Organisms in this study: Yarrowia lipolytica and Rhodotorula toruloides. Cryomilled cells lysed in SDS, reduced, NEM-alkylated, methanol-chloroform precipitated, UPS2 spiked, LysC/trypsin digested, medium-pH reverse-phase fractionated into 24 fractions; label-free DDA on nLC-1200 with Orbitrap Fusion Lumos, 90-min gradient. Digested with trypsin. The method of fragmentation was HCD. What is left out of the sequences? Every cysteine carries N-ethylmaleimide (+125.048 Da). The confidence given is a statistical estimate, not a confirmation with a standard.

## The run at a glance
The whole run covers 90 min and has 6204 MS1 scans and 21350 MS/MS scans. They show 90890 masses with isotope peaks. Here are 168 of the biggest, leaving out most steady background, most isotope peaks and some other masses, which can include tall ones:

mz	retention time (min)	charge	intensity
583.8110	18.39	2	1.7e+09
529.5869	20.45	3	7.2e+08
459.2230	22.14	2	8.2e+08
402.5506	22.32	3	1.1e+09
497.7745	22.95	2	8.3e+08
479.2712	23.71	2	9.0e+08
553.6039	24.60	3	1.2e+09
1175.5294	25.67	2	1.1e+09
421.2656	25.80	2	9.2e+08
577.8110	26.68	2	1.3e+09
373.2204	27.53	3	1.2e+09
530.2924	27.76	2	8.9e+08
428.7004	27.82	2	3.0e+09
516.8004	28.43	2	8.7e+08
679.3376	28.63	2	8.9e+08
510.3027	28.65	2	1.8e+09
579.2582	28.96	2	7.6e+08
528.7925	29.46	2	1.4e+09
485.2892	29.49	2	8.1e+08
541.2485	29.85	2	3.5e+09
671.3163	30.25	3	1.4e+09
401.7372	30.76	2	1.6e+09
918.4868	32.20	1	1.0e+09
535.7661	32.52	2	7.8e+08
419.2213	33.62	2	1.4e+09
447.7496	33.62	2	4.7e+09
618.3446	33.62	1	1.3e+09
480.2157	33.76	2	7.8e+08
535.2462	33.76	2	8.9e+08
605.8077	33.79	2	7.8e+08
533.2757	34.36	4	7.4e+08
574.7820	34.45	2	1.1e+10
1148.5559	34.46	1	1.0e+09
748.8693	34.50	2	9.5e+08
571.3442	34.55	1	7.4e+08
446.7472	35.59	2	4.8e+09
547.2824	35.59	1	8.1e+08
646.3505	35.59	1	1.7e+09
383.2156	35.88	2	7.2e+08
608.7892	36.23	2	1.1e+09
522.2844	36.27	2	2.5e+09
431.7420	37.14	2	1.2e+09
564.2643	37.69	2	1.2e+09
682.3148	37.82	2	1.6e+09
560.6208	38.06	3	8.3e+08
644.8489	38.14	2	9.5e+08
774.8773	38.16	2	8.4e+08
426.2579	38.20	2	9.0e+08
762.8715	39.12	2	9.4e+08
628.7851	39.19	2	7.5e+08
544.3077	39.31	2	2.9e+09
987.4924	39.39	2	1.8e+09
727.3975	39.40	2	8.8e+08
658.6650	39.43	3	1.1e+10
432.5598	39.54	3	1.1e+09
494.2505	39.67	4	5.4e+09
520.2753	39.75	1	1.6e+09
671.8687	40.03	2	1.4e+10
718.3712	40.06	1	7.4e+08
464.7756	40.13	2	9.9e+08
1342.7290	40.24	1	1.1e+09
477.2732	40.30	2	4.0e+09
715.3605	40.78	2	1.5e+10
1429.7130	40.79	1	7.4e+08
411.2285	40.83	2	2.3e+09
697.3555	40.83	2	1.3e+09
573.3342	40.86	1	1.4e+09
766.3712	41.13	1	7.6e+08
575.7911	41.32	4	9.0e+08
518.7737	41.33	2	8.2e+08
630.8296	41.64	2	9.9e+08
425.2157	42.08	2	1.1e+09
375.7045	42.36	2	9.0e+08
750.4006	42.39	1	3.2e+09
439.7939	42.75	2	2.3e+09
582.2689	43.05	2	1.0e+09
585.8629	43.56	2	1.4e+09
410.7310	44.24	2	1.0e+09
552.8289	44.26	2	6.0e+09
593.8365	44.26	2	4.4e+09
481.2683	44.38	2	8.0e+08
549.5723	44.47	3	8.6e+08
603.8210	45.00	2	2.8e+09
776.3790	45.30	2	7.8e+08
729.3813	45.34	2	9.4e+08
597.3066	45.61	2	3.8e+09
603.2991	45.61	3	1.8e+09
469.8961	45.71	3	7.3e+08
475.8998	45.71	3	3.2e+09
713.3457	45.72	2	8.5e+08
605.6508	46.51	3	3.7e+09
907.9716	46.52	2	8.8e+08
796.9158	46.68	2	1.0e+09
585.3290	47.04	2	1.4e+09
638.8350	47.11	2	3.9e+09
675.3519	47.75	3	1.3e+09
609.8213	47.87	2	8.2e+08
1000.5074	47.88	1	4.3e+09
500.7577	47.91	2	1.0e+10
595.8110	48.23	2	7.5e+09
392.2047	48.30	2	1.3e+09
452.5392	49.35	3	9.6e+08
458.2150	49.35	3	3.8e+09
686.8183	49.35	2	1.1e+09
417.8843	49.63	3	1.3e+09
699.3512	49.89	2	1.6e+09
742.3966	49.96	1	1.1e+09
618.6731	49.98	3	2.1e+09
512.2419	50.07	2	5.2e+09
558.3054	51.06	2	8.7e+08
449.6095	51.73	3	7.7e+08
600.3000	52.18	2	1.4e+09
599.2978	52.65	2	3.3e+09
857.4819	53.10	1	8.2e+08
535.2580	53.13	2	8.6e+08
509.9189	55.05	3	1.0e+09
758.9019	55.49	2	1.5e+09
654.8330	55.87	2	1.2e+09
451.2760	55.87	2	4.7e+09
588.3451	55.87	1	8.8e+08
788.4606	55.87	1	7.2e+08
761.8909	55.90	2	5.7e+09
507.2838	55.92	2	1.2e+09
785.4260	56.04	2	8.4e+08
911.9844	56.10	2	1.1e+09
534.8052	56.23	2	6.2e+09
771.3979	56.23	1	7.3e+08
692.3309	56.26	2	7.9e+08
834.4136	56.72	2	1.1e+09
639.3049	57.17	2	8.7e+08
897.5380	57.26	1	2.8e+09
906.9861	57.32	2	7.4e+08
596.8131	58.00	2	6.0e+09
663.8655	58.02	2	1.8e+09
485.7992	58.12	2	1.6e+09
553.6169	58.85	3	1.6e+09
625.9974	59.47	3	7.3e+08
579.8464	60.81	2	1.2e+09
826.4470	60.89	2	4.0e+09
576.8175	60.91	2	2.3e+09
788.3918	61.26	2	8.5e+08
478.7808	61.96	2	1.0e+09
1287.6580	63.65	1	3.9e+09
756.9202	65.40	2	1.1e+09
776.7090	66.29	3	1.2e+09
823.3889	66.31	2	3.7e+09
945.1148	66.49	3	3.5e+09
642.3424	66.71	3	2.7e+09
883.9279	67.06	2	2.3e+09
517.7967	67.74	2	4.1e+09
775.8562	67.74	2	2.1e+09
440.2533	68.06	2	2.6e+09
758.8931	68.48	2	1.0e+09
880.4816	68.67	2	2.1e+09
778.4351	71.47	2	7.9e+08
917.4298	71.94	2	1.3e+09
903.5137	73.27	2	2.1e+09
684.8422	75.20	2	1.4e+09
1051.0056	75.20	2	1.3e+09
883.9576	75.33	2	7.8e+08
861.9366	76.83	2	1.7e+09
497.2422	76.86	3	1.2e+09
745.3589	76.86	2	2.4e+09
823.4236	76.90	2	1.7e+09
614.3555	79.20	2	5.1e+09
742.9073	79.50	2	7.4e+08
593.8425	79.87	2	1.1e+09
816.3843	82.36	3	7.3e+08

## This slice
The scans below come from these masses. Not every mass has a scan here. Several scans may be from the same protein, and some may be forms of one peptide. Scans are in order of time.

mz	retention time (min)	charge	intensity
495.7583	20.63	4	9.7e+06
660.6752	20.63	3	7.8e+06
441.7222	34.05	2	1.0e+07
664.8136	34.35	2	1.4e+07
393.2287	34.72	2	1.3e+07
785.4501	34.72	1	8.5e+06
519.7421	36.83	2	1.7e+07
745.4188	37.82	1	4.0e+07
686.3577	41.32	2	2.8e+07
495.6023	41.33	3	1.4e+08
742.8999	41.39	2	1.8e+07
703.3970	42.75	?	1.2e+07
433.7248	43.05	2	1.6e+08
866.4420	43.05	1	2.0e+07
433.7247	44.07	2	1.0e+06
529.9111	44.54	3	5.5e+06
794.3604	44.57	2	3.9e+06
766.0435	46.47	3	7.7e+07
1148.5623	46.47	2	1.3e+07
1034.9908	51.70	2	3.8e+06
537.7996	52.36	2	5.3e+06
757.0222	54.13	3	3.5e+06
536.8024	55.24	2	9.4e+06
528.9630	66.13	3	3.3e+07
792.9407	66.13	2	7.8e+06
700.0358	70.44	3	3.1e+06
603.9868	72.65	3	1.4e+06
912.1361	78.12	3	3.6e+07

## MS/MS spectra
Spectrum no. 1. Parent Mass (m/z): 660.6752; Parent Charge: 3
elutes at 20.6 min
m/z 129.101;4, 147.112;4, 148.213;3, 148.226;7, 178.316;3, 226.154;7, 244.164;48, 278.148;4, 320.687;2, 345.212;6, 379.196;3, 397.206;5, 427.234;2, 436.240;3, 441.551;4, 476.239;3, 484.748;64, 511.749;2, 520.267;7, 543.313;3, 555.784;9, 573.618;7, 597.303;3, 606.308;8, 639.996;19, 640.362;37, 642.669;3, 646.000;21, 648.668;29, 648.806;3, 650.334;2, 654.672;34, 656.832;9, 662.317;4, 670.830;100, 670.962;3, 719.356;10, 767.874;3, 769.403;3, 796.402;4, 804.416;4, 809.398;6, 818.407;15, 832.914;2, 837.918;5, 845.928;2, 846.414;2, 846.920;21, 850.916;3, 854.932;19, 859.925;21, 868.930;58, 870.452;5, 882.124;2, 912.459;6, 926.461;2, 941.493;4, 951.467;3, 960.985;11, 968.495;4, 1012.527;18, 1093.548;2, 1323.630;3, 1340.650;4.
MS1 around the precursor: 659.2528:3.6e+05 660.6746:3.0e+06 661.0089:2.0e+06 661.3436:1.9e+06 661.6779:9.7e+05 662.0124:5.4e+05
What each peak is:
- y1-H2O, 129.101
- y1, 147.112
- y2-H2O, 226.154
- y2, 244.164
- y6^2+, 320.687
- y3, 345.212
- internal PPTT, 397.206
- b8^2+, 427.234
- b9-NH3^2+, 476.239
- b9^2+, 484.748
- b10-NH3^2+, 511.749
- b10^2+, 520.267
- y5, 543.313
- b11^2+, 555.784
- b12-H2O^2+, 597.303
- b12^2+, 606.308
- y6, 640.362
- precursor-H2O^3+, 654.672
- b13-NH3^2+, 662.317
- b13^2+, 670.830
- b14^2+, 719.356
- b15^2+, 767.874
- y7, 769.403
- b16-H2O^2+, 809.398
- b16^2+, 818.407
- y17-H2O^2+, 854.932
- b17-H2O^2+, 859.925
- b17^2+, 868.930
- y8, 870.452
- y18^2+, 912.459
- y9, 941.493
- b9-NH3, 951.467
- b9, 968.495
- y10, 1012.527
- b13-NH3, 1323.630
- b13, 1340.650
Sequence: RPRPTSSADAATEPPTTPK - secure
From: BY PROTMAP: gi|472584031|gb|EMS21647.1| DNA-3-methyladenine glycosylase II [Rhodosporidium toruloides NP11] gi|647400328|emb|CDR45711.1| RHTO0S11e03554g1_1 [Rhodosporidium toruloides] (FGENESH: predicted gene_3.134, A0A0K3CB16)

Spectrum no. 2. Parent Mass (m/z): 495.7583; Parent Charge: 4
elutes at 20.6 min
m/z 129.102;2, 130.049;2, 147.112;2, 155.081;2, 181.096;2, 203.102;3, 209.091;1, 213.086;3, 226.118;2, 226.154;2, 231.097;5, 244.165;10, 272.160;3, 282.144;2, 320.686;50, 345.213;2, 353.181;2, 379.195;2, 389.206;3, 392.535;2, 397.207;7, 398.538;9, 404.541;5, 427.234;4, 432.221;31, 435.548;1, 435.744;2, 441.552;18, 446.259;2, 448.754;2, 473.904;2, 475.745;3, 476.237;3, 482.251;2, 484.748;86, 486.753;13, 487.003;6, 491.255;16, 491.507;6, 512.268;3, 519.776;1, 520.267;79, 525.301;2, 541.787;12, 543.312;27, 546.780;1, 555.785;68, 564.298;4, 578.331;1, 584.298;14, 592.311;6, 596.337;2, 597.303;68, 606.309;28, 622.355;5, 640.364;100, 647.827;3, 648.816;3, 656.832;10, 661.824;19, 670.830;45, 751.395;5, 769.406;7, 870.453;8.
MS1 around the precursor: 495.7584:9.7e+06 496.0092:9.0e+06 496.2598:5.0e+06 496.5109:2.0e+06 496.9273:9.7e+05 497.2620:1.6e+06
Same neutral mass as scan 1, in a different charge state and at about the same time. The peaks in common include that scan's y1, y2, y3, y5, y6, y6^2+, y7 and y8.
What each peak is:
- y1-H2O, 129.102
- y1, 147.112
- internal TT, 203.102
- internal TE-H2O, 213.086
- y2-H2O, 226.154
- internal TE, 231.097
- y2, 244.165
- y5^2+, 272.160
- y6^2+, 320.686
- y3, 345.213
- internal PPTT, 397.207
- b12^3+, 404.541
- b8^2+, 427.234
- y4, 446.259
- b9-H2O^2+, 475.745
- b9-NH3^2+, 476.237
- b9^2+, 484.748
- precursor-H2O^4+, 491.255
- precursor-H2O^4+ isotope, 491.507
- b10^2+, 520.267
- y5-H2O, 525.301
- y5, 543.312
- b11-H2O^2+, 546.780
- b11^2+, 555.785
- b12-H2O^2+, 597.303
- b12^2+, 606.309
- y6-H2O, 622.355
- y6, 640.364
- b13-H2O^2+, 661.824
- b13^2+, 670.830
- y7-H2O, 751.395
- y7, 769.406
- y8, 870.453
Sequence: RPRPTSSADAATEPPTTPK - secure
From: BY PROTMAP: gi|472584031|gb|EMS21647.1| DNA-3-methyladenine glycosylase II [Rhodosporidium toruloides NP11] gi|647400328|emb|CDR45711.1| RHTO0S11e03554g1_1 [Rhodosporidium toruloides] (FGENESH: predicted gene_3.134, A0A0K3CB16)

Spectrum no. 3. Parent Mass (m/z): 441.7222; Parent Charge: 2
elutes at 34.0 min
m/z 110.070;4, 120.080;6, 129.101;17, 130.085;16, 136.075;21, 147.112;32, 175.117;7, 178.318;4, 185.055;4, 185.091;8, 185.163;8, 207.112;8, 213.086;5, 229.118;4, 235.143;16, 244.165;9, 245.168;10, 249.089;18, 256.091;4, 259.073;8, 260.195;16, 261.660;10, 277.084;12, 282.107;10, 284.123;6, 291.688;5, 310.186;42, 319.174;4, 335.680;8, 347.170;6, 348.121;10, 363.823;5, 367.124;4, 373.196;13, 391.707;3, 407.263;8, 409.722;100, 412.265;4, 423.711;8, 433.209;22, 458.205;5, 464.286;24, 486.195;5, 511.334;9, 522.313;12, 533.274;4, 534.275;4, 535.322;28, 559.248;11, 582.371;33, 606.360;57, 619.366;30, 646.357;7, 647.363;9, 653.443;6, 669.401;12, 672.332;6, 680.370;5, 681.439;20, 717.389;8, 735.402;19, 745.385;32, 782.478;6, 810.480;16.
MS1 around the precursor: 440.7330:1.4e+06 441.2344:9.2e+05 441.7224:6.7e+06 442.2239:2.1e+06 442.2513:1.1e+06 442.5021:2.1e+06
What each peak is:
- imm(F), 120.080
- y1-H2O, 129.101
- y1-NH3, 130.085
- y1, 147.112
- b2-CH4SO, 213.086
- a2, 249.089
- b2-H2O, 259.073
- y2, 260.195
- b2, 277.084
- b3-CH4SO, 284.123
- internal AAGF, 347.170
- b3, 348.121
- y3, 407.263
- precursor-CH4SO^2+, 409.722
- precursor-NH3^2+, 433.209
- y4, 464.286
- y5, 535.322
- b6-CH4SO, 559.248
- y6, 606.360
- b7-CH4SO, 672.332
- y7-H2O, 717.389
- y7, 735.402
Sequence: M[+15.9949]EAAGFIK - probable

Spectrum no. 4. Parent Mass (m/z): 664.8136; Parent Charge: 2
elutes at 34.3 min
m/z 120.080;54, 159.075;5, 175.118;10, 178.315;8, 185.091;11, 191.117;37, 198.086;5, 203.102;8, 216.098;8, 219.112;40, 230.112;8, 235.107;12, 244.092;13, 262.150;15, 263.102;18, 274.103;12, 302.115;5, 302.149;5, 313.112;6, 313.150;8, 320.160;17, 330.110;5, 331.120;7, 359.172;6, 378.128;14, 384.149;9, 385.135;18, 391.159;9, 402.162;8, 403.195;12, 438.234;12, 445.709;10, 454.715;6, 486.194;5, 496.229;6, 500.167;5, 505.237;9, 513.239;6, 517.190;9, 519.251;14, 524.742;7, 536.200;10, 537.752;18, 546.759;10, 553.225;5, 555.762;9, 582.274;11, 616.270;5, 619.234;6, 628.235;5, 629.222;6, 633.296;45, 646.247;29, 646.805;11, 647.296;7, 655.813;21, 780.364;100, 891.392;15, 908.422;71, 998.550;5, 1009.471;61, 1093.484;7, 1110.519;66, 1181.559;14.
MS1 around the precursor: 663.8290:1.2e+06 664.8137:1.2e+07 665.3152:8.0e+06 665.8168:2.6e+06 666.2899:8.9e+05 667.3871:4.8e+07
What each peak is:
- imm(F), 120.080
- y1, 175.118
- internal TT-H2O, 185.091
- a2, 191.117
- internal TT, 203.102
- b2, 219.112
- internal TQ, 230.112
- y2, 262.150
- b3-H2O, 302.149
- b3, 320.160
- b4-H2O, 403.195
- y7-H2O^2+, 445.709
- y7^2+, 454.715
- y8-H2O^2+, 496.229
- y8^2+, 505.237
- y4, 519.251
- y9-H2O^2+, 546.759
- y9^2+, 555.762
- y10-H2O^2+, 582.274
- y5-NH3, 616.270
- y5, 633.296
- precursor-H2O^2+, 655.813
- y6, 780.364
- y7-NH3, 891.392
- y7, 908.422
- y8, 1009.471
- y9-NH3, 1093.484
- y9, 1110.519
- y10, 1181.559
Sequence: FATTQFNQESR - secure
From: BY PROTMAP: gi|472583872|gb|EMS21488.1| MFS phosphate transporter [Rhodosporidium toruloides NP11] gi|647403642|emb|CDR49731.1| RHTO0S31e00342g1_1 [Rhodosporidium toruloides] (FGENESH: predicted gene_16.54, A0A0K3CR36)

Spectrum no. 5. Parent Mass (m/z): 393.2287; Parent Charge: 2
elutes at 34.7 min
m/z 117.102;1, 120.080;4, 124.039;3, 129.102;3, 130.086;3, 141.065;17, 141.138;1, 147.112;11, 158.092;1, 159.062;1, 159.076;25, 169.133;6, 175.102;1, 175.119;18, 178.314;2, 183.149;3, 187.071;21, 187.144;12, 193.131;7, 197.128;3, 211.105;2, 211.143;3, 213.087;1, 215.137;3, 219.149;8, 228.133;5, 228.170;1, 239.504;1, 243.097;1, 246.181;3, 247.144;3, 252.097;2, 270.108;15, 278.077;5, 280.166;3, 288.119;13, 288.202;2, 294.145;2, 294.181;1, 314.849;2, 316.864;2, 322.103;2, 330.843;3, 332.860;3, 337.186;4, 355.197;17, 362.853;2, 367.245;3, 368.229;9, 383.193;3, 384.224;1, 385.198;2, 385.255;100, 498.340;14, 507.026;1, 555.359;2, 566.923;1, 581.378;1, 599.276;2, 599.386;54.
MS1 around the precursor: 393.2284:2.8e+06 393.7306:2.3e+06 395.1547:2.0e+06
What each peak is:
- y1-NH3, 158.092
- a2, 159.076
- y1, 175.119
- internal IP-CO, 183.149
- b2, 187.071
- internal TI-CO, 187.144
- internal TI-H2O, 197.128
- internal IP, 211.143
- internal TI, 215.137
- b3-H2O, 270.108
- b3, 288.119
- y2, 288.202
- y3-H2O, 367.245
- y3-NH3, 368.229
- b4-H2O, 383.193
- precursor-H2O^2+, 384.224
- y3, 385.255
- y4, 498.340
- y5-H2O, 581.378
- y5, 599.386
Sequence: GETIPIR - probable
From: RHTO0S06e08614g1_1 (RHTO0S_06e08614g, A0A061AWJ4)

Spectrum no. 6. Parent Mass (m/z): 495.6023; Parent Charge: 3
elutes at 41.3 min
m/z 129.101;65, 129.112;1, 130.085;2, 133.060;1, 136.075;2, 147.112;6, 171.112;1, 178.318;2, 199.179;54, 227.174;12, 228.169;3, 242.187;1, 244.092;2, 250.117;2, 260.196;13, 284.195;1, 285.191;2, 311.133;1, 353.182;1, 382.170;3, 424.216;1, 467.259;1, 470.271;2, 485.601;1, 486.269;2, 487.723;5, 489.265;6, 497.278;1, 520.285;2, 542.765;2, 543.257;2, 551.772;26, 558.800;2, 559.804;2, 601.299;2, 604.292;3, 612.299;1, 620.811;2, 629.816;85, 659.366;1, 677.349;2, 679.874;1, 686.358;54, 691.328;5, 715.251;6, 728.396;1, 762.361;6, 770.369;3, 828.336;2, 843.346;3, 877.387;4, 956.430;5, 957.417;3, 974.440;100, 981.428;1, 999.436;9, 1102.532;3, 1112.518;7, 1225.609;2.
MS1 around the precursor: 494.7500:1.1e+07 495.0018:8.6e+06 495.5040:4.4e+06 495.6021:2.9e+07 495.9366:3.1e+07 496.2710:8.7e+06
What each peak is:
- y1-H2O, 129.101
- y1-NH3, 130.085
- y1, 147.112
- internal LG, 171.112
- a2, 199.179
- b2, 227.174
- internal VK, 228.169
- y2-H2O, 242.187
- y2, 260.196
- b3, 284.195
- internal GVK, 285.191
- y9^2+, 487.723
- y4, 489.265
- y10-H2O^2+, 542.765
- y10-NH3^2+, 543.257
- y10^2+, 551.772
- y11^2+, 601.299
- y5, 604.292
- y12-H2O^2+, 620.811
- y12^2+, 629.816
- y13-H2O^2+, 677.349
- y13^2+, 686.358
- y6, 691.328
- y7, 762.361
- y8, 877.387
- y9-H2O, 956.430
- y9-NH3, 957.417
- y9, 974.440
- y10, 1102.532
- b12, 1225.609
Sequence: LLGVKPDASDNDLK - secure
From: RHTO0S05e04764g1_1 (RHTO0S_05e04764g, A0A061ATQ8)

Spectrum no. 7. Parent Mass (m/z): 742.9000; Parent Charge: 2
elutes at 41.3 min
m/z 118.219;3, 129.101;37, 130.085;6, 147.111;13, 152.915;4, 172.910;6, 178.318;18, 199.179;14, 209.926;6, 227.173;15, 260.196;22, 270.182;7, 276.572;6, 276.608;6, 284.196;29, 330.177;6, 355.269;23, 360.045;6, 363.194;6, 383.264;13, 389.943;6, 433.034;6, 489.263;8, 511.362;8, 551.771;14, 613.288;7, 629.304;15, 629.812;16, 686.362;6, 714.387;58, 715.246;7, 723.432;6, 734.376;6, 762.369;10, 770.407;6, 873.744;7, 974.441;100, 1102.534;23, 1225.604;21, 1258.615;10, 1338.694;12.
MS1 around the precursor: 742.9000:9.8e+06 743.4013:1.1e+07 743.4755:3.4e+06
The same neutral mass as scan 6, at another charge and at about the same time. Shared peaks include that scan's y2, y4, y7, y9, y10, y10^2+, y12^2+ and y13^2+.
What each peak is:
- y1-H2O, 129.101
- y1-NH3, 130.085
- y1, 147.111
- a2, 199.179
- b2, 227.173
- y2, 260.196
- internal LGV, 270.182
- b3, 284.196
- a4, 355.269
- b4, 383.264
- y4, 489.263
- b5, 511.362
- y10^2+, 551.771
- y12^2+, 629.812
- y13^2+, 686.362
- b7, 723.432
- precursor-NH3^2+, 734.376
- y7, 762.369
- y9, 974.441
- y10, 1102.534
- b12, 1225.604
- y12, 1258.615
- b13, 1338.694
Sequence: LLGVKPDASDNDLK - secure
From: RHTO0S05e04764g1_1 (RHTO0S_05e04764g, A0A061ATQ8)

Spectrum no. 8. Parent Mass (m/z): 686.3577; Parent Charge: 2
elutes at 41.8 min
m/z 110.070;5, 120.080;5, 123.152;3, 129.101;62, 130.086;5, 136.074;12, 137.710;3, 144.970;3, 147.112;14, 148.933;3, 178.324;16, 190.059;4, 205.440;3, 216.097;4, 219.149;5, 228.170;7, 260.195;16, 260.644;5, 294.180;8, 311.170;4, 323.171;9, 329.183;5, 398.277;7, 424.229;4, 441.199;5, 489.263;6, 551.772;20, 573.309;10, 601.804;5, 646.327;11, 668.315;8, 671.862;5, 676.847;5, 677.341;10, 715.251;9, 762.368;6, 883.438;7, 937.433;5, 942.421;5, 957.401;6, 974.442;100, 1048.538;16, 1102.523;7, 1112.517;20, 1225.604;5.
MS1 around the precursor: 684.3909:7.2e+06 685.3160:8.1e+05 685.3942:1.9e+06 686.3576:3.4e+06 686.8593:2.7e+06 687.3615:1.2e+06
Compared with scan 6, this peptide measures about 113.08 Da lighter. The two peak together, so the shorter may have broken off the longer in the ion source. Shared peaks include that scan's y1, y2, y4, y7, y9, y10 and y10^2+. Moved by the same mass: that scan's b12 to 1112.517 (b11 here).
What each peak is:
- y1-H2O, 129.101
- y1-NH3, 130.086
- y1, 147.112
- internal VK, 228.170
- y2, 260.195
- b4, 398.277
- y4, 489.263
- y10^2+, 551.772
- precursor-H2O^2+, 677.341
- y7, 762.368
- b9, 883.438
- y9-NH3, 957.401
- y9, 974.442
- y10, 1102.523
- b11, 1112.517
- b12, 1225.604
Sequence: LGVKPDASDNDLK - secure
From: RHTO0S05e04764g1_1 (RHTO0S_05e04764g, A0A061ATQ8)

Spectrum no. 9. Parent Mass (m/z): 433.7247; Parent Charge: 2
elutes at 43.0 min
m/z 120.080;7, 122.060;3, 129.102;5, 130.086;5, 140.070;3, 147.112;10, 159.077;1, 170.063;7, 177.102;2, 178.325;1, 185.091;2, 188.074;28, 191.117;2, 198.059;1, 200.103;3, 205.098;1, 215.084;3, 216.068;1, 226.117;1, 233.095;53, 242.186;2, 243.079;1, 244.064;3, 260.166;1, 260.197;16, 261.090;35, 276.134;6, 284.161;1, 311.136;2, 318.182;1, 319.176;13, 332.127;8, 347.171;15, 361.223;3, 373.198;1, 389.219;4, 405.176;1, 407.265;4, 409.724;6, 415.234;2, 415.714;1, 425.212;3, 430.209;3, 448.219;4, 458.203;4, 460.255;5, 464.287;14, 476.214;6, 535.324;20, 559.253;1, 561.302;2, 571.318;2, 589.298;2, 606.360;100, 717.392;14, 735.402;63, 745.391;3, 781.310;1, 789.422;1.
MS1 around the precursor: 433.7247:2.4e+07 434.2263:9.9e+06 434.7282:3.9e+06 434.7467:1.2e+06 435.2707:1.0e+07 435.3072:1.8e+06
Compared with scan 3, the neutral mass is about 16.00 Da lighter. Recurring here: that scan's y1, y2, y3, y4, y5, y6 and y7. Shifted by that mass: scan 3's b2 to 261.090, b3 to 332.127.
What each peak is:
- imm(F), 120.080
- y1-H2O, 129.102
- y1-NH3, 130.086
- y1, 147.112
- internal GF-CO, 177.102
- internal AAG, 200.103
- internal GF, 205.098
- a2, 233.095
- y2-H2O, 242.186
- b2-H2O, 243.079
- y2, 260.197
- b2, 261.090
- internal AGF, 276.134
- internal GFI, 318.182
- b3, 332.127
- internal AAGF, 347.171
- internal AGFI, 389.219
- y3, 407.265
- precursor-NH3^2+, 425.212
- y4, 464.287
- y5, 535.324
- y6, 606.360
- y7-H2O, 717.392
- y7, 735.402
Sequence: MEAAGFIK - probable

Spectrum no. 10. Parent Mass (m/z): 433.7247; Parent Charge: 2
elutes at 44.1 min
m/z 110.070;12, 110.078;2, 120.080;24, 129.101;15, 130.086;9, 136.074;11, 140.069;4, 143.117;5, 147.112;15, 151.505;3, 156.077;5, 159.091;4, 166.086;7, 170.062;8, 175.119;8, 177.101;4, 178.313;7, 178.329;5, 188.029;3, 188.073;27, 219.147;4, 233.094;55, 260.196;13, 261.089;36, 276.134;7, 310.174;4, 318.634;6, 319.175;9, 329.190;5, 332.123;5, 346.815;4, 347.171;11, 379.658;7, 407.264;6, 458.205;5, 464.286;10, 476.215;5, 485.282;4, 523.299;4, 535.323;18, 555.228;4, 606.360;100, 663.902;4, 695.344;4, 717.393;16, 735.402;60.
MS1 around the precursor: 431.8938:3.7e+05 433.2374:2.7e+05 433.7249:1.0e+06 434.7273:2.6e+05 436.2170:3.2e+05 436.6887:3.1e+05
The same precursor as scan 9. Recurring here: scan 9's b3, y1, y2, y3, y4, y5, y6 and y7.
What each peak is:
- imm(F), 120.080
- y1-H2O, 129.101
- y1-NH3, 130.086
- y1, 147.112
- a2, 233.094
- y2, 260.196
- b2, 261.089
- internal AGF, 276.134
- b3, 332.123
- internal AAGF, 347.171
- y3, 407.264
- y4, 464.286
- y5, 535.323
- y6, 606.360
- y7-H2O, 717.393
- y7, 735.402
Sequence: MEAAGFIK - probable

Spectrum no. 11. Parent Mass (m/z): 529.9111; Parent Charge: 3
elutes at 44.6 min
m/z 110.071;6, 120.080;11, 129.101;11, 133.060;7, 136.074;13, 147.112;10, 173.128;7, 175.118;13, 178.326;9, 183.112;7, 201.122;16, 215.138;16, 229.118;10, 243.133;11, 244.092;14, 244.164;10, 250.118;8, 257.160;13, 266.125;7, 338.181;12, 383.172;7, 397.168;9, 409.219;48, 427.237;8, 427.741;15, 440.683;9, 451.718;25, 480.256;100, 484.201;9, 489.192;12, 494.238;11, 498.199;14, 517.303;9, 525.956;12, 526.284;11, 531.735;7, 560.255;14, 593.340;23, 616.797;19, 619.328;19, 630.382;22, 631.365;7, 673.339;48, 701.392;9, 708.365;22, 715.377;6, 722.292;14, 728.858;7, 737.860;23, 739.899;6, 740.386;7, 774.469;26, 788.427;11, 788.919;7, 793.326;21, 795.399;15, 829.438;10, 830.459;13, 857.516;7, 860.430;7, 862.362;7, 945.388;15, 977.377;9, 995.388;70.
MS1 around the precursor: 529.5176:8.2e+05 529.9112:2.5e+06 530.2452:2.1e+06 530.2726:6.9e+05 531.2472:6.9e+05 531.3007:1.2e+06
What each peak is:
- imm(H), 110.071
- imm(Y), 136.074
- y1, 175.118
- internal VE-CO, 201.122
- internal VE, 229.118
- b3, 266.125
- y2, 338.181
- b7^2+, 397.168
- y3, 409.219
- b8^2+, 440.683
- y4, 480.256
- b9-H2O^2+, 489.192
- b5, 494.238
- b9^2+, 498.199
- y5, 593.340
- y6, 708.365
- b6, 722.292
- b7, 793.326
- y7, 795.399
- b9-H2O, 977.377
- b9, 995.388
Sequence: AGHVECASDLAAYR - secure
From: Secreted protein (AAT19DRAFT_9584, A0A2T0A2M5)

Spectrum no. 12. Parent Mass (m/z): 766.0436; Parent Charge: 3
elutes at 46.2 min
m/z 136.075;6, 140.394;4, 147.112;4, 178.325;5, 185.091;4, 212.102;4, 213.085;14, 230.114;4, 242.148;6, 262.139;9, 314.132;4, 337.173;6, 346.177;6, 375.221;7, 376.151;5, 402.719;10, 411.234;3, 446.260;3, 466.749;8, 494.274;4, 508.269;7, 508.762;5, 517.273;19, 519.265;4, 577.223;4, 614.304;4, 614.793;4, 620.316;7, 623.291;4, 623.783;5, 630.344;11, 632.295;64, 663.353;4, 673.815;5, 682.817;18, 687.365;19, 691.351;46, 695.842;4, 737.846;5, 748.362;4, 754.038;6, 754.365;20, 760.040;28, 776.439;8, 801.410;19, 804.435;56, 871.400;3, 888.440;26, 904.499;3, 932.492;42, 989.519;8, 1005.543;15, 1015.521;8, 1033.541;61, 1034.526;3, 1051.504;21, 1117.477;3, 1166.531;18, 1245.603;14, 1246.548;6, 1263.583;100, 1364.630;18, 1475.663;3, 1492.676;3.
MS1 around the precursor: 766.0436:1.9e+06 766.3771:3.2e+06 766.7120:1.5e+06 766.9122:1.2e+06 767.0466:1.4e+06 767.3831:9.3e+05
What each peak is:
- imm(Y), 136.075
- y1, 147.112
- internal PS, 185.091
- internal QT-H2O, 212.102
- internal PD, 213.085
- internal QT, 230.114
- internal IQ, 242.148
- y2, 262.139
- internal TPD, 314.132
- b6-H2O^2+, 337.173
- b6^2+, 346.177
- y3, 375.221
- internal PDY, 376.151
- b7^2+, 402.719
- y4, 446.260
- b8^2+, 466.749
- b9-H2O^2+, 508.269
- b9-NH3^2+, 508.762
- b9^2+, 517.273
- b4, 519.265
- internal PDYSN, 577.223
- b11-H2O^2+, 614.304
- b5, 620.316
- y12-H2O^2+, 623.291
- y12-NH3^2+, 623.783
- y6, 630.344
- y12^2+, 632.295
- a6, 663.353
- y13-H2O^2+, 673.815
- y13^2+, 682.817
- y7, 687.365
- b6, 691.351
- b12-H2O^2+, 695.842
- y14-H2O^2+, 737.846
- b13^2+, 748.362
- precursor-H2O^3+, 760.040
- a7, 776.439
- y8, 801.410
- b7, 804.435
- y9, 888.440
- a8, 904.499
- b8, 932.492
- a9, 1005.543
- b9-H2O, 1015.521
- b9, 1033.541
- y10, 1051.504
- y11, 1166.531
- y12-NH3, 1246.548
- y12, 1263.583
- y13, 1364.630
- y14-NH3, 1475.663
- y14, 1492.676
Sequence: ARYQTAIQTPDYSNGPSALDK - secure
From: BY PROTMAP: gi|472581368|gb|EMS19107.1| NADH dehydrogenase (Ubiquinone) Fe-S protein 8 [Rhodosporidium toruloides NP11] gi|647395445|emb|CDR36862.1| RHTO0S02e07822g1_1 [Rhodosporidium toruloides] (FGENESH: predicted gene_8.246, A0A0K3CJ58)

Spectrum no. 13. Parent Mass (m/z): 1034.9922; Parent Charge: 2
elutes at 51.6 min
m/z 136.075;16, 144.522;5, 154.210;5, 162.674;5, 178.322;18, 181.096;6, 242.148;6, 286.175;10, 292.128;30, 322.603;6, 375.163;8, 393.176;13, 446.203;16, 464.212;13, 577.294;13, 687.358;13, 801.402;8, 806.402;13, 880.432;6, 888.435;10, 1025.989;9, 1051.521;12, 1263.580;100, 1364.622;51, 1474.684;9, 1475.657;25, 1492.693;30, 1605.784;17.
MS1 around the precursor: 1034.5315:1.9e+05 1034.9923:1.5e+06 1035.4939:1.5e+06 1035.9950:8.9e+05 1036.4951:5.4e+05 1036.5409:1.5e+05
Compared with scan 12, the neutral mass is about 227.14 Da lighter. The peaks in common include that scan's y7, y8, y9, y10, y12, y13 and y14. Moved by the same mass: scan 12's b4 to 292.128 (b2 here), b5 to 393.176 (b3 here), b6 to 464.212 (b4 here), b7 to 577.294 (b5 here), b9 to 806.402 (b7 here).
What each peak is:
- imm(Y), 136.075
- internal IQ, 242.148
- internal TAI, 286.175
- b2, 292.128
- b3-H2O, 375.163
- b3, 393.176
- b4-H2O, 446.203
- b4, 464.212
- b5, 577.294
- y7, 687.358
- y8, 801.402
- b7, 806.402
- y17-H2O^2+, 880.432
- y9, 888.435
- precursor-H2O^2+, 1025.989
- y10, 1051.521
- y12, 1263.580
- y13, 1364.622
- y14-H2O, 1474.684
- y14-NH3, 1475.657
- y14, 1492.693
- y15, 1605.784
Sequence: YQTAIQTPDYSNGPSALDK - secure
From: BY PROTMAP: gi|472581368|gb|EMS19107.1| NADH dehydrogenase (Ubiquinone) Fe-S protein 8 [Rhodosporidium toruloides NP11] gi|647395445|emb|CDR36862.1| RHTO0S02e07822g1_1 [Rhodosporidium toruloides] (FGENESH: predicted gene_8.246, A0A0K3CJ58)

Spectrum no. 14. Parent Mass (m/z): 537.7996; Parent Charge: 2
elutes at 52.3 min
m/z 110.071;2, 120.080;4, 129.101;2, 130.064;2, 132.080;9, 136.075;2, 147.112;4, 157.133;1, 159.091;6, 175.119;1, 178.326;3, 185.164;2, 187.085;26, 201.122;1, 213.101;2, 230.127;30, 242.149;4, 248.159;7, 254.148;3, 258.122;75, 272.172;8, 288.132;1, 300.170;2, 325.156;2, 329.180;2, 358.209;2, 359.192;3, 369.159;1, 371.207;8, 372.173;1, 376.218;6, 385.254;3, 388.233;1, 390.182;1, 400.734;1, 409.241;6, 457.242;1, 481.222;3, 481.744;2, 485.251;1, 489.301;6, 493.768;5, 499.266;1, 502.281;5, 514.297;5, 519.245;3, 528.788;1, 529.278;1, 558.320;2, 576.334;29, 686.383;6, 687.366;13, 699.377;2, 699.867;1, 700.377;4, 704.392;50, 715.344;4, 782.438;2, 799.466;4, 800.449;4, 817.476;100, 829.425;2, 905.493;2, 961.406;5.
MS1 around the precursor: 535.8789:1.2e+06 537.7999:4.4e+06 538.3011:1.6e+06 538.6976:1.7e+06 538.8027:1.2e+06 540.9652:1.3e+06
What each peak is:
- y1-H2O, 129.101
- y1, 147.112
- imm(W), 159.091
- internal SL, 201.122
- a2, 230.127
- internal LQ, 242.149
- y2, 248.159
- b2, 258.122
- internal WL, 300.170
- internal LQS, 329.180
- y3-H2O, 358.209
- y3-NH3, 359.192
- b3, 371.207
- y3, 376.218
- y7^2+, 409.241
- internal QSLQ, 457.242
- y4, 489.301
- y8-NH3^2+, 493.768
- b4, 499.266
- y8^2+, 502.281
- y5-H2O, 558.320
- y5, 576.334
- y6-H2O, 686.383
- y6-NH3, 687.366
- b6, 699.377
- y6, 704.392
- y7-H2O, 799.466
- y7-NH3, 800.449
- y7, 817.476
Sequence: AWLQSLQTK - secure
From: BY PROTMAP: gi|342321171|gb|EGU13106.1| putative BZIP transcription factor AtfA [Rhodotorula glutinis ATCC 204091] (FGENESH: predicted gene_12.190, A0A0K3CKH6)

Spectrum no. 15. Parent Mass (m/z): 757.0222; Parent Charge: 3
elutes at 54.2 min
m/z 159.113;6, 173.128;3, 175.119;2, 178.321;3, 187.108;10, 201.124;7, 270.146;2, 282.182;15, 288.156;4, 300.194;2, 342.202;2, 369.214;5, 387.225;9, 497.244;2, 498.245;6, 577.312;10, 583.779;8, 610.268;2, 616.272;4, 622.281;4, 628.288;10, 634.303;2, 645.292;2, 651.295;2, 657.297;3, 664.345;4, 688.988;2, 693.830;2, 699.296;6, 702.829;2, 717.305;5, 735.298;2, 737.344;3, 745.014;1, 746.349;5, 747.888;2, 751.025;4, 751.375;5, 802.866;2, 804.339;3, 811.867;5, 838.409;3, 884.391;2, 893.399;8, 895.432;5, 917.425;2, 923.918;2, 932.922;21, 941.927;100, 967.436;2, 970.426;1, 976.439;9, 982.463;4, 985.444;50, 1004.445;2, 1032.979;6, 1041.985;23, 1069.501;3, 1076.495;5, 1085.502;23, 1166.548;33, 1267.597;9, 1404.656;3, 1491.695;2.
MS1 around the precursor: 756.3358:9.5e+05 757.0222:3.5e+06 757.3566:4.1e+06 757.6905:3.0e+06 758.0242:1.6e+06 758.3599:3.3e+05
What each peak is:
- a2, 159.113
- internal SL-CO, 173.128
- y1, 175.119
- b2, 187.108
- internal SL, 201.124
- internal SLS-H2O, 270.146
- b3-H2O, 282.182
- internal SLS, 288.156
- b3, 300.194
- b4-H2O, 369.214
- b4, 387.225
- y5, 577.312
- y12^2+, 583.779
- y13^2+, 634.303
- y19^3+, 657.297
- y6, 664.345
- y14-H2O^2+, 693.830
- y14^2+, 702.829
- internal PYMSHT, 717.305
- y15-H2O^2+, 737.344
- y15^2+, 746.349
- precursor-H2O^3+, 751.025
- y7, 751.375
- y16-H2O^2+, 802.866
- y16^2+, 811.867
- y8, 838.409
- y17-H2O^2+, 884.391
- y17^2+, 893.399
- y9, 895.432
- y18-H2O^2+, 932.922
- y18^2+, 941.927
- y19-H2O^2+, 976.439
- y10, 982.463
- y19^2+, 985.444
- y20-H2O^2+, 1032.979
- y20^2+, 1041.985
- y11, 1069.501
- y21-H2O^2+, 1076.495
- y21^2+, 1085.502
- y12, 1166.548
- y13, 1267.597
- y14, 1404.656
- y15, 1491.695
Sequence: VSLSPYMSHTPSSGSSSPFASR - secure
From: RHTO0S06e05886g1_1 (RHTO0S_06e05886g, A0A061B268)

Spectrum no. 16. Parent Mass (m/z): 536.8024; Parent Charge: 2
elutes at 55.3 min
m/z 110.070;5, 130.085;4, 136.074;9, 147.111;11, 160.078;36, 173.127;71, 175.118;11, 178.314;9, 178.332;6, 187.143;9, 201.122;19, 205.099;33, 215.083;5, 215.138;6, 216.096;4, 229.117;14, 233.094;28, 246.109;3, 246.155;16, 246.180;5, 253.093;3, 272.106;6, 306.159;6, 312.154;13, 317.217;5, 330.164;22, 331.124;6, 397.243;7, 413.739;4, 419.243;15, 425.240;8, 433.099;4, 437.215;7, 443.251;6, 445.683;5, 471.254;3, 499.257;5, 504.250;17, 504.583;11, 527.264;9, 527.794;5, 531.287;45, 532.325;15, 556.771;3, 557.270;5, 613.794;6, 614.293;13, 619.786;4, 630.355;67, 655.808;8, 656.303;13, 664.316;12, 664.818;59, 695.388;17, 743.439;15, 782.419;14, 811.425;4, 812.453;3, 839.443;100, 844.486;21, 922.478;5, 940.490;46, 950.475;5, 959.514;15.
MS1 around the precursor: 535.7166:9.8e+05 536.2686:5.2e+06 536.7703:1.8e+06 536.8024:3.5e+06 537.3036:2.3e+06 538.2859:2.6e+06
What each peak is:
- y1, 175.118
- a2, 201.122
- b2, 229.117
- y2, 246.155
- b3-H2O, 312.154
- b3, 330.164
- y8-H2O^2+, 413.739
- b4-H2O, 425.240
- b4, 443.251
- y9-H2O^2+, 471.254
- precursor-H2O^2+, 527.794
- y5, 531.287
- y6, 630.355
- y7, 743.439
- y8, 844.486
- y9, 959.514
Sequence: IDTIVGLDAR - secure
From: adenine phosphoribosyltransferase (RHTO0S_04e10770g, A0A061AWS0)
Probably mixed in: MTGSYLLMR/2 at m/z 536.27, with b2 233.094, y2 306.159, y3 419.243, y4 532.325, y5 695.388, y6 782.419, y7 839.443, y8 940.490

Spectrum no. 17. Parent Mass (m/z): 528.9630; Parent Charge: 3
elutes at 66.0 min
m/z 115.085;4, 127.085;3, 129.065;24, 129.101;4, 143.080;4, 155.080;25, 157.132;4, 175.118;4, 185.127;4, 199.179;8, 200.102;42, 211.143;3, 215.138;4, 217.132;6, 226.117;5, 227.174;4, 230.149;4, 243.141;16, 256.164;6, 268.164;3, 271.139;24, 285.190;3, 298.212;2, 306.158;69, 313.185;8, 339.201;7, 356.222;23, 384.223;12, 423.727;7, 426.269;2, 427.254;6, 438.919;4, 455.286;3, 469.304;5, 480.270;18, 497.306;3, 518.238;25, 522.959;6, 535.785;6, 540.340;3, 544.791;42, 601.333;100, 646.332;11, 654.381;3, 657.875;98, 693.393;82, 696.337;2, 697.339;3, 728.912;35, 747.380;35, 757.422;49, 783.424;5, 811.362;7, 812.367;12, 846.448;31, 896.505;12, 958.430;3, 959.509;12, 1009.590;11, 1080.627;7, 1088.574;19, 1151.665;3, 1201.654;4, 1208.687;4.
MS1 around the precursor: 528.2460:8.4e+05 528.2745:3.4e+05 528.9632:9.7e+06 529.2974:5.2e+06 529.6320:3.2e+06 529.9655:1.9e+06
What each peak is:
- internal AA-CO, 115.085
- b2, 129.065
- internal AA, 143.080
- internal AL-CO, 157.132
- y1, 175.118
- internal AL, 185.127
- internal LI-CO, 199.179
- b3, 200.102
- internal LI, 227.174
- internal TK, 230.149
- internal AAL, 256.164
- b4, 271.139
- internal ALI, 298.212
- y2, 306.158
- internal GAAL, 313.185
- b5, 384.223
- y7^2+, 423.727
- internal VTKP, 426.269
- internal ALIE, 427.254
- internal IEIV, 455.286
- internal LIEI, 469.304
- y8^2+, 480.270
- b6, 497.306
- y4, 518.238
- precursor-H2O^3+, 522.959
- y9-H2O^2+, 535.785
- y9^2+, 544.791
- y10^2+, 601.333
- y5, 646.332
- y11^2+, 657.875
- y12^2+, 693.393
- y13^2+, 728.912
- y6, 747.380
- y14^2+, 757.422
- y7, 846.448
- y9, 1088.574
- y10, 1201.654
Sequence: AGAALIEIVTKPDMR - secure
From: Glutamyl-tRNA(Gln) amidotransferase subunit B, mitochondrial (AAT19DRAFT_11436, A0A2S9ZWT4)

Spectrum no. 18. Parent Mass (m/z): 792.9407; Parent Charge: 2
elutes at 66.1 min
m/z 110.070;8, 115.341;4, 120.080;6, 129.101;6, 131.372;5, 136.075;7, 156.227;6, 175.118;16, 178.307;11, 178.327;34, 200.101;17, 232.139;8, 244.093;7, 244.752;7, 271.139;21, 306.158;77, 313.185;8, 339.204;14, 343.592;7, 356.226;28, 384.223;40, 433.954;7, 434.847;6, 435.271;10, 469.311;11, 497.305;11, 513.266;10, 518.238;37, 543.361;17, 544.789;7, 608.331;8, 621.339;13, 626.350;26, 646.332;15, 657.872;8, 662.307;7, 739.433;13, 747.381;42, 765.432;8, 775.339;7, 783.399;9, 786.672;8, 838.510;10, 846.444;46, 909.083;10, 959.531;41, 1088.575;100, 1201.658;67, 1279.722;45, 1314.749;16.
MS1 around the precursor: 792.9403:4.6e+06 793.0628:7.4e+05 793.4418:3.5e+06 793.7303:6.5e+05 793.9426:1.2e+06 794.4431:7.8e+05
The same neutral mass as scan 17, in a different charge state and at about the same time. Shared peaks include that scan's y4, y5, y6, y7, y9, y9^2+, y10 and y11^2+.
What each peak is:
- y1, 175.118
- b3, 200.101
- b4, 271.139
- y2, 306.158
- internal GAAL, 313.185
- a5, 356.226
- b5, 384.223
- a6, 469.311
- b6, 497.305
- y4, 518.238
- y9^2+, 544.789
- b7, 626.350
- y5, 646.332
- y11^2+, 657.872
- b8, 739.433
- y6, 747.381
- y7, 846.444
- y8, 959.531
- y9, 1088.575
- y10, 1201.658
- b13, 1279.722
- y11, 1314.749
Sequence: AGAALIEIVTKPDMR - secure
From: Glutamyl-tRNA(Gln) amidotransferase subunit B, mitochondrial (AAT19DRAFT_11436, A0A2S9ZWT4)

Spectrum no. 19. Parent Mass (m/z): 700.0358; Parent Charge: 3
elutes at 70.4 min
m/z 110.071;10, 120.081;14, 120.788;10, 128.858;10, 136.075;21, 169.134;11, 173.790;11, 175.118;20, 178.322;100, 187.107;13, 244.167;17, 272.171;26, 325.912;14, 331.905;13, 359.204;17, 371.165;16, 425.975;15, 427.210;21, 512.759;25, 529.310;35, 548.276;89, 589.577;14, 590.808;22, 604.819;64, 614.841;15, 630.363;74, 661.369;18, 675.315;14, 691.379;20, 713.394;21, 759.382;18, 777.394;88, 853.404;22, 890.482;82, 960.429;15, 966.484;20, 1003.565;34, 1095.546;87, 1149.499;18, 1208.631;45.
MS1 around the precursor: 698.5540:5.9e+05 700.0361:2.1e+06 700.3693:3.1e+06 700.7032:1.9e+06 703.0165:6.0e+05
What each peak is:
- y1, 175.118
- y2, 272.171
- y3, 359.204
- b8^2+, 427.210
- y5, 529.310
- b10^2+, 548.276
- b11^2+, 604.819
- y11-NH3^2+, 614.841
- y6, 630.363
- b12^2+, 661.369
- y7-CH4SO, 713.394
- y7-H2O, 759.382
- y7, 777.394
- b8, 853.404
- y8, 890.482
- y9, 1003.565
- b10, 1095.546
- b11, 1208.631
Sequence: APSRPDQTLEILM[+15.9949]TGLSPR - secure
From: Adenosylmethionine decarboxylase (AAT19DRAFT_11217, A0A2S9ZXG7)

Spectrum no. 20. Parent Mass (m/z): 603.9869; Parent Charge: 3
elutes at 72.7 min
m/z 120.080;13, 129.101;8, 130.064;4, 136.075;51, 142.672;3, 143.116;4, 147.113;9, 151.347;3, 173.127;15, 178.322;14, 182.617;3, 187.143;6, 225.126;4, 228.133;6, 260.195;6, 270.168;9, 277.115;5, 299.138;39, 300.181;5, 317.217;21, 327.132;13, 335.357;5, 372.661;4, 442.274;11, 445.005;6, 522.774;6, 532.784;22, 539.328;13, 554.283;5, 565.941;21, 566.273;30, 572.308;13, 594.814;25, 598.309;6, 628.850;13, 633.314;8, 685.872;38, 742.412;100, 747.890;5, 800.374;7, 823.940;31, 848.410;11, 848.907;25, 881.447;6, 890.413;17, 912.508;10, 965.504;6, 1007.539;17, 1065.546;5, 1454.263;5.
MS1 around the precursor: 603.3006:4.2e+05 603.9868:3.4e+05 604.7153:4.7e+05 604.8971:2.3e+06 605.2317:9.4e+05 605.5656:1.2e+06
What each peak is:
- imm(Y), 136.075
- internal LN, 228.133
- a2, 299.138
- b2, 327.132
- y8^2+, 522.774
- y9^2+, 572.308
- precursor-NH3^3+, 598.309
- y10^2+, 628.850
- y11^2+, 685.872
- y12^2+, 742.412
- y13^2+, 823.940
Sequence: YYLNLVLIDEENRR - probable
From: RHTO0S06e08614g1_1 (RHTO0S_06e08614g, A0A061AWJ4)

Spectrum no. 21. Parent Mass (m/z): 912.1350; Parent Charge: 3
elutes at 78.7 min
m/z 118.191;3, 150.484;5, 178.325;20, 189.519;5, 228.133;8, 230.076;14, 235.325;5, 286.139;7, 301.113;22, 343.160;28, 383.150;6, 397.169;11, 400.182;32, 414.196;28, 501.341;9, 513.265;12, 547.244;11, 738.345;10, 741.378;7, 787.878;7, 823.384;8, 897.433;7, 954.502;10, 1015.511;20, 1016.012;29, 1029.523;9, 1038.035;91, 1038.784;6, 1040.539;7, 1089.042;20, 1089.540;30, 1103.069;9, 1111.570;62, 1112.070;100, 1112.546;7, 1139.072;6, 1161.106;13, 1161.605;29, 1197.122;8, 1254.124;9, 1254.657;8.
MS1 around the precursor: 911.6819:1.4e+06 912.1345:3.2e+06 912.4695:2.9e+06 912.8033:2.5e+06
What each peak is: no assignments
Sequence: no peptide assigned

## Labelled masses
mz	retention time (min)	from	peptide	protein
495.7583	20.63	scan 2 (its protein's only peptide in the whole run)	RPRPTSSADAATEPPTTPK	BY PROTMAP: gi|472584031|gb|EMS21647.1| DNA-3-methyladenine glycosylase II [Rhodosporidium toruloides NP11] gi|647400328|emb|CDR45711.1| RHTO0S11e03554g1_1 [Rhodosporidium toruloides] (A0A0K3CB16) (rests on one peptide)
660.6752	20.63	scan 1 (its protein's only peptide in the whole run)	RPRPTSSADAATEPPTTPK	BY PROTMAP: gi|472584031|gb|EMS21647.1| DNA-3-methyladenine glycosylase II [Rhodosporidium toruloides NP11] gi|647400328|emb|CDR45711.1| RHTO0S11e03554g1_1 [Rhodosporidium toruloides] (A0A0K3CB16) (rests on one peptide)
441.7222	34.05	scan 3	M[+15.9949]EAAGFIK	-
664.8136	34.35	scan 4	FATTQFNQESR	BY PROTMAP: gi|472583872|gb|EMS21488.1| MFS phosphate transporter [Rhodosporidium toruloides NP11] gi|647403642|emb|CDR49731.1| RHTO0S31e00342g1_1 [Rhodosporidium toruloides] (A0A0K3CR36)
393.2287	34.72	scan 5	GETIPIR	RHTO0S06e08614g1_1 (A0A061AWJ4)
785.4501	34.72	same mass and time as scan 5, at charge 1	GETIPIR	RHTO0S06e08614g1_1 (A0A061AWJ4)
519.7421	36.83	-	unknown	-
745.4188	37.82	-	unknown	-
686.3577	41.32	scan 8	LGVKPDASDNDLK	RHTO0S05e04764g1_1 (A0A061ATQ8)
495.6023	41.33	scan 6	LLGVKPDASDNDLK	RHTO0S05e04764g1_1 (A0A061ATQ8)
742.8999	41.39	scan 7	LLGVKPDASDNDLK	RHTO0S05e04764g1_1 (A0A061ATQ8)
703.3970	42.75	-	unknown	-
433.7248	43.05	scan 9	MEAAGFIK	-
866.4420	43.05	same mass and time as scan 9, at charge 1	MEAAGFIK	-
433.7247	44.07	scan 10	MEAAGFIK	-
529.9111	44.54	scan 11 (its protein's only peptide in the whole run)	AGHVECASDLAAYR	Secreted protein (A0A2T0A2M5) (rests on one peptide)
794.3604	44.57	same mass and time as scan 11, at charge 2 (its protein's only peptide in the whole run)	AGHVECASDLAAYR	Secreted protein (A0A2T0A2M5) (rests on one peptide)
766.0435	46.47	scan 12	ARYQTAIQTPDYSNGPSALDK	BY PROTMAP: gi|472581368|gb|EMS19107.1| NADH dehydrogenase (Ubiquinone) Fe-S protein 8 [Rhodosporidium toruloides NP11] gi|647395445|emb|CDR36862.1| RHTO0S02e07822g1_1 [Rhodosporidium toruloides] (A0A0K3CJ58)
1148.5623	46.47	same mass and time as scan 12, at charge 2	ARYQTAIQTPDYSNGPSALDK	BY PROTMAP: gi|472581368|gb|EMS19107.1| NADH dehydrogenase (Ubiquinone) Fe-S protein 8 [Rhodosporidium toruloides NP11] gi|647395445|emb|CDR36862.1| RHTO0S02e07822g1_1 [Rhodosporidium toruloides] (A0A0K3CJ58)
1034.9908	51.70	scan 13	YQTAIQTPDYSNGPSALDK	BY PROTMAP: gi|472581368|gb|EMS19107.1| NADH dehydrogenase (Ubiquinone) Fe-S protein 8 [Rhodosporidium toruloides NP11] gi|647395445|emb|CDR36862.1| RHTO0S02e07822g1_1 [Rhodosporidium toruloides] (A0A0K3CJ58)
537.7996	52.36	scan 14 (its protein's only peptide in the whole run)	AWLQSLQTK	BY PROTMAP: gi|342321171|gb|EGU13106.1| putative BZIP transcription factor AtfA [Rhodotorula glutinis ATCC 204091] (A0A0K3CKH6) (rests on one peptide)
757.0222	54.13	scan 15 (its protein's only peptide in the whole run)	VSLSPYMSHTPSSGSSSPFASR	RHTO0S06e05886g1_1 (A0A061B268) (rests on one peptide)
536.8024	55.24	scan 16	IDTIVGLDAR	adenine phosphoribosyltransferase (A0A061AWS0)
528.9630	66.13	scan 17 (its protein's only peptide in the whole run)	AGAALIEIVTKPDMR	Glutamyl-tRNA(Gln) amidotransferase subunit B, mitochondrial (A0A2S9ZWT4) (rests on one peptide)
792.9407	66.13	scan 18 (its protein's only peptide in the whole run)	AGAALIEIVTKPDMR	Glutamyl-tRNA(Gln) amidotransferase subunit B, mitochondrial (A0A2S9ZWT4) (rests on one peptide)
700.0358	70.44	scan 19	APSRPDQTLEILM[+15.9949]TGLSPR	Adenosylmethionine decarboxylase (A0A2S9ZXG7)
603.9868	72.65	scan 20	YYLNLVLIDEENRR	RHTO0S06e08614g1_1 (A0A061AWJ4)
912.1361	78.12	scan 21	unknown	-

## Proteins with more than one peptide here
- Scans 5 and 20: 2 peptides of RHTO0S06e08614g1_1 (RHTO0S_06e08614g, A0A061AWJ4). These scans cover residues 253-259 and 282-295 of its 377 residues.
- Scans 6, 7 and 8: 2 peptides of RHTO0S05e04764g1_1 (RHTO0S_05e04764g, A0A061ATQ8). These scans cover residues 10-23 of its 410 residues.
- Scans 12 and 13: 2 peptides of BY PROTMAP: gi|472581368|gb|EMS19107.1| NADH dehydrogenase (Ubiquinone) Fe-S protein 8 [Rhodosporidium toruloides NP11] gi|647395445|emb|CDR36862.1| RHTO0S02e07822g1_1 [Rhodosporidium toruloides] (FGENESH: predicted gene_8.246, A0A0K3CJ58). These scans cover residues 57-77 of its 236 residues.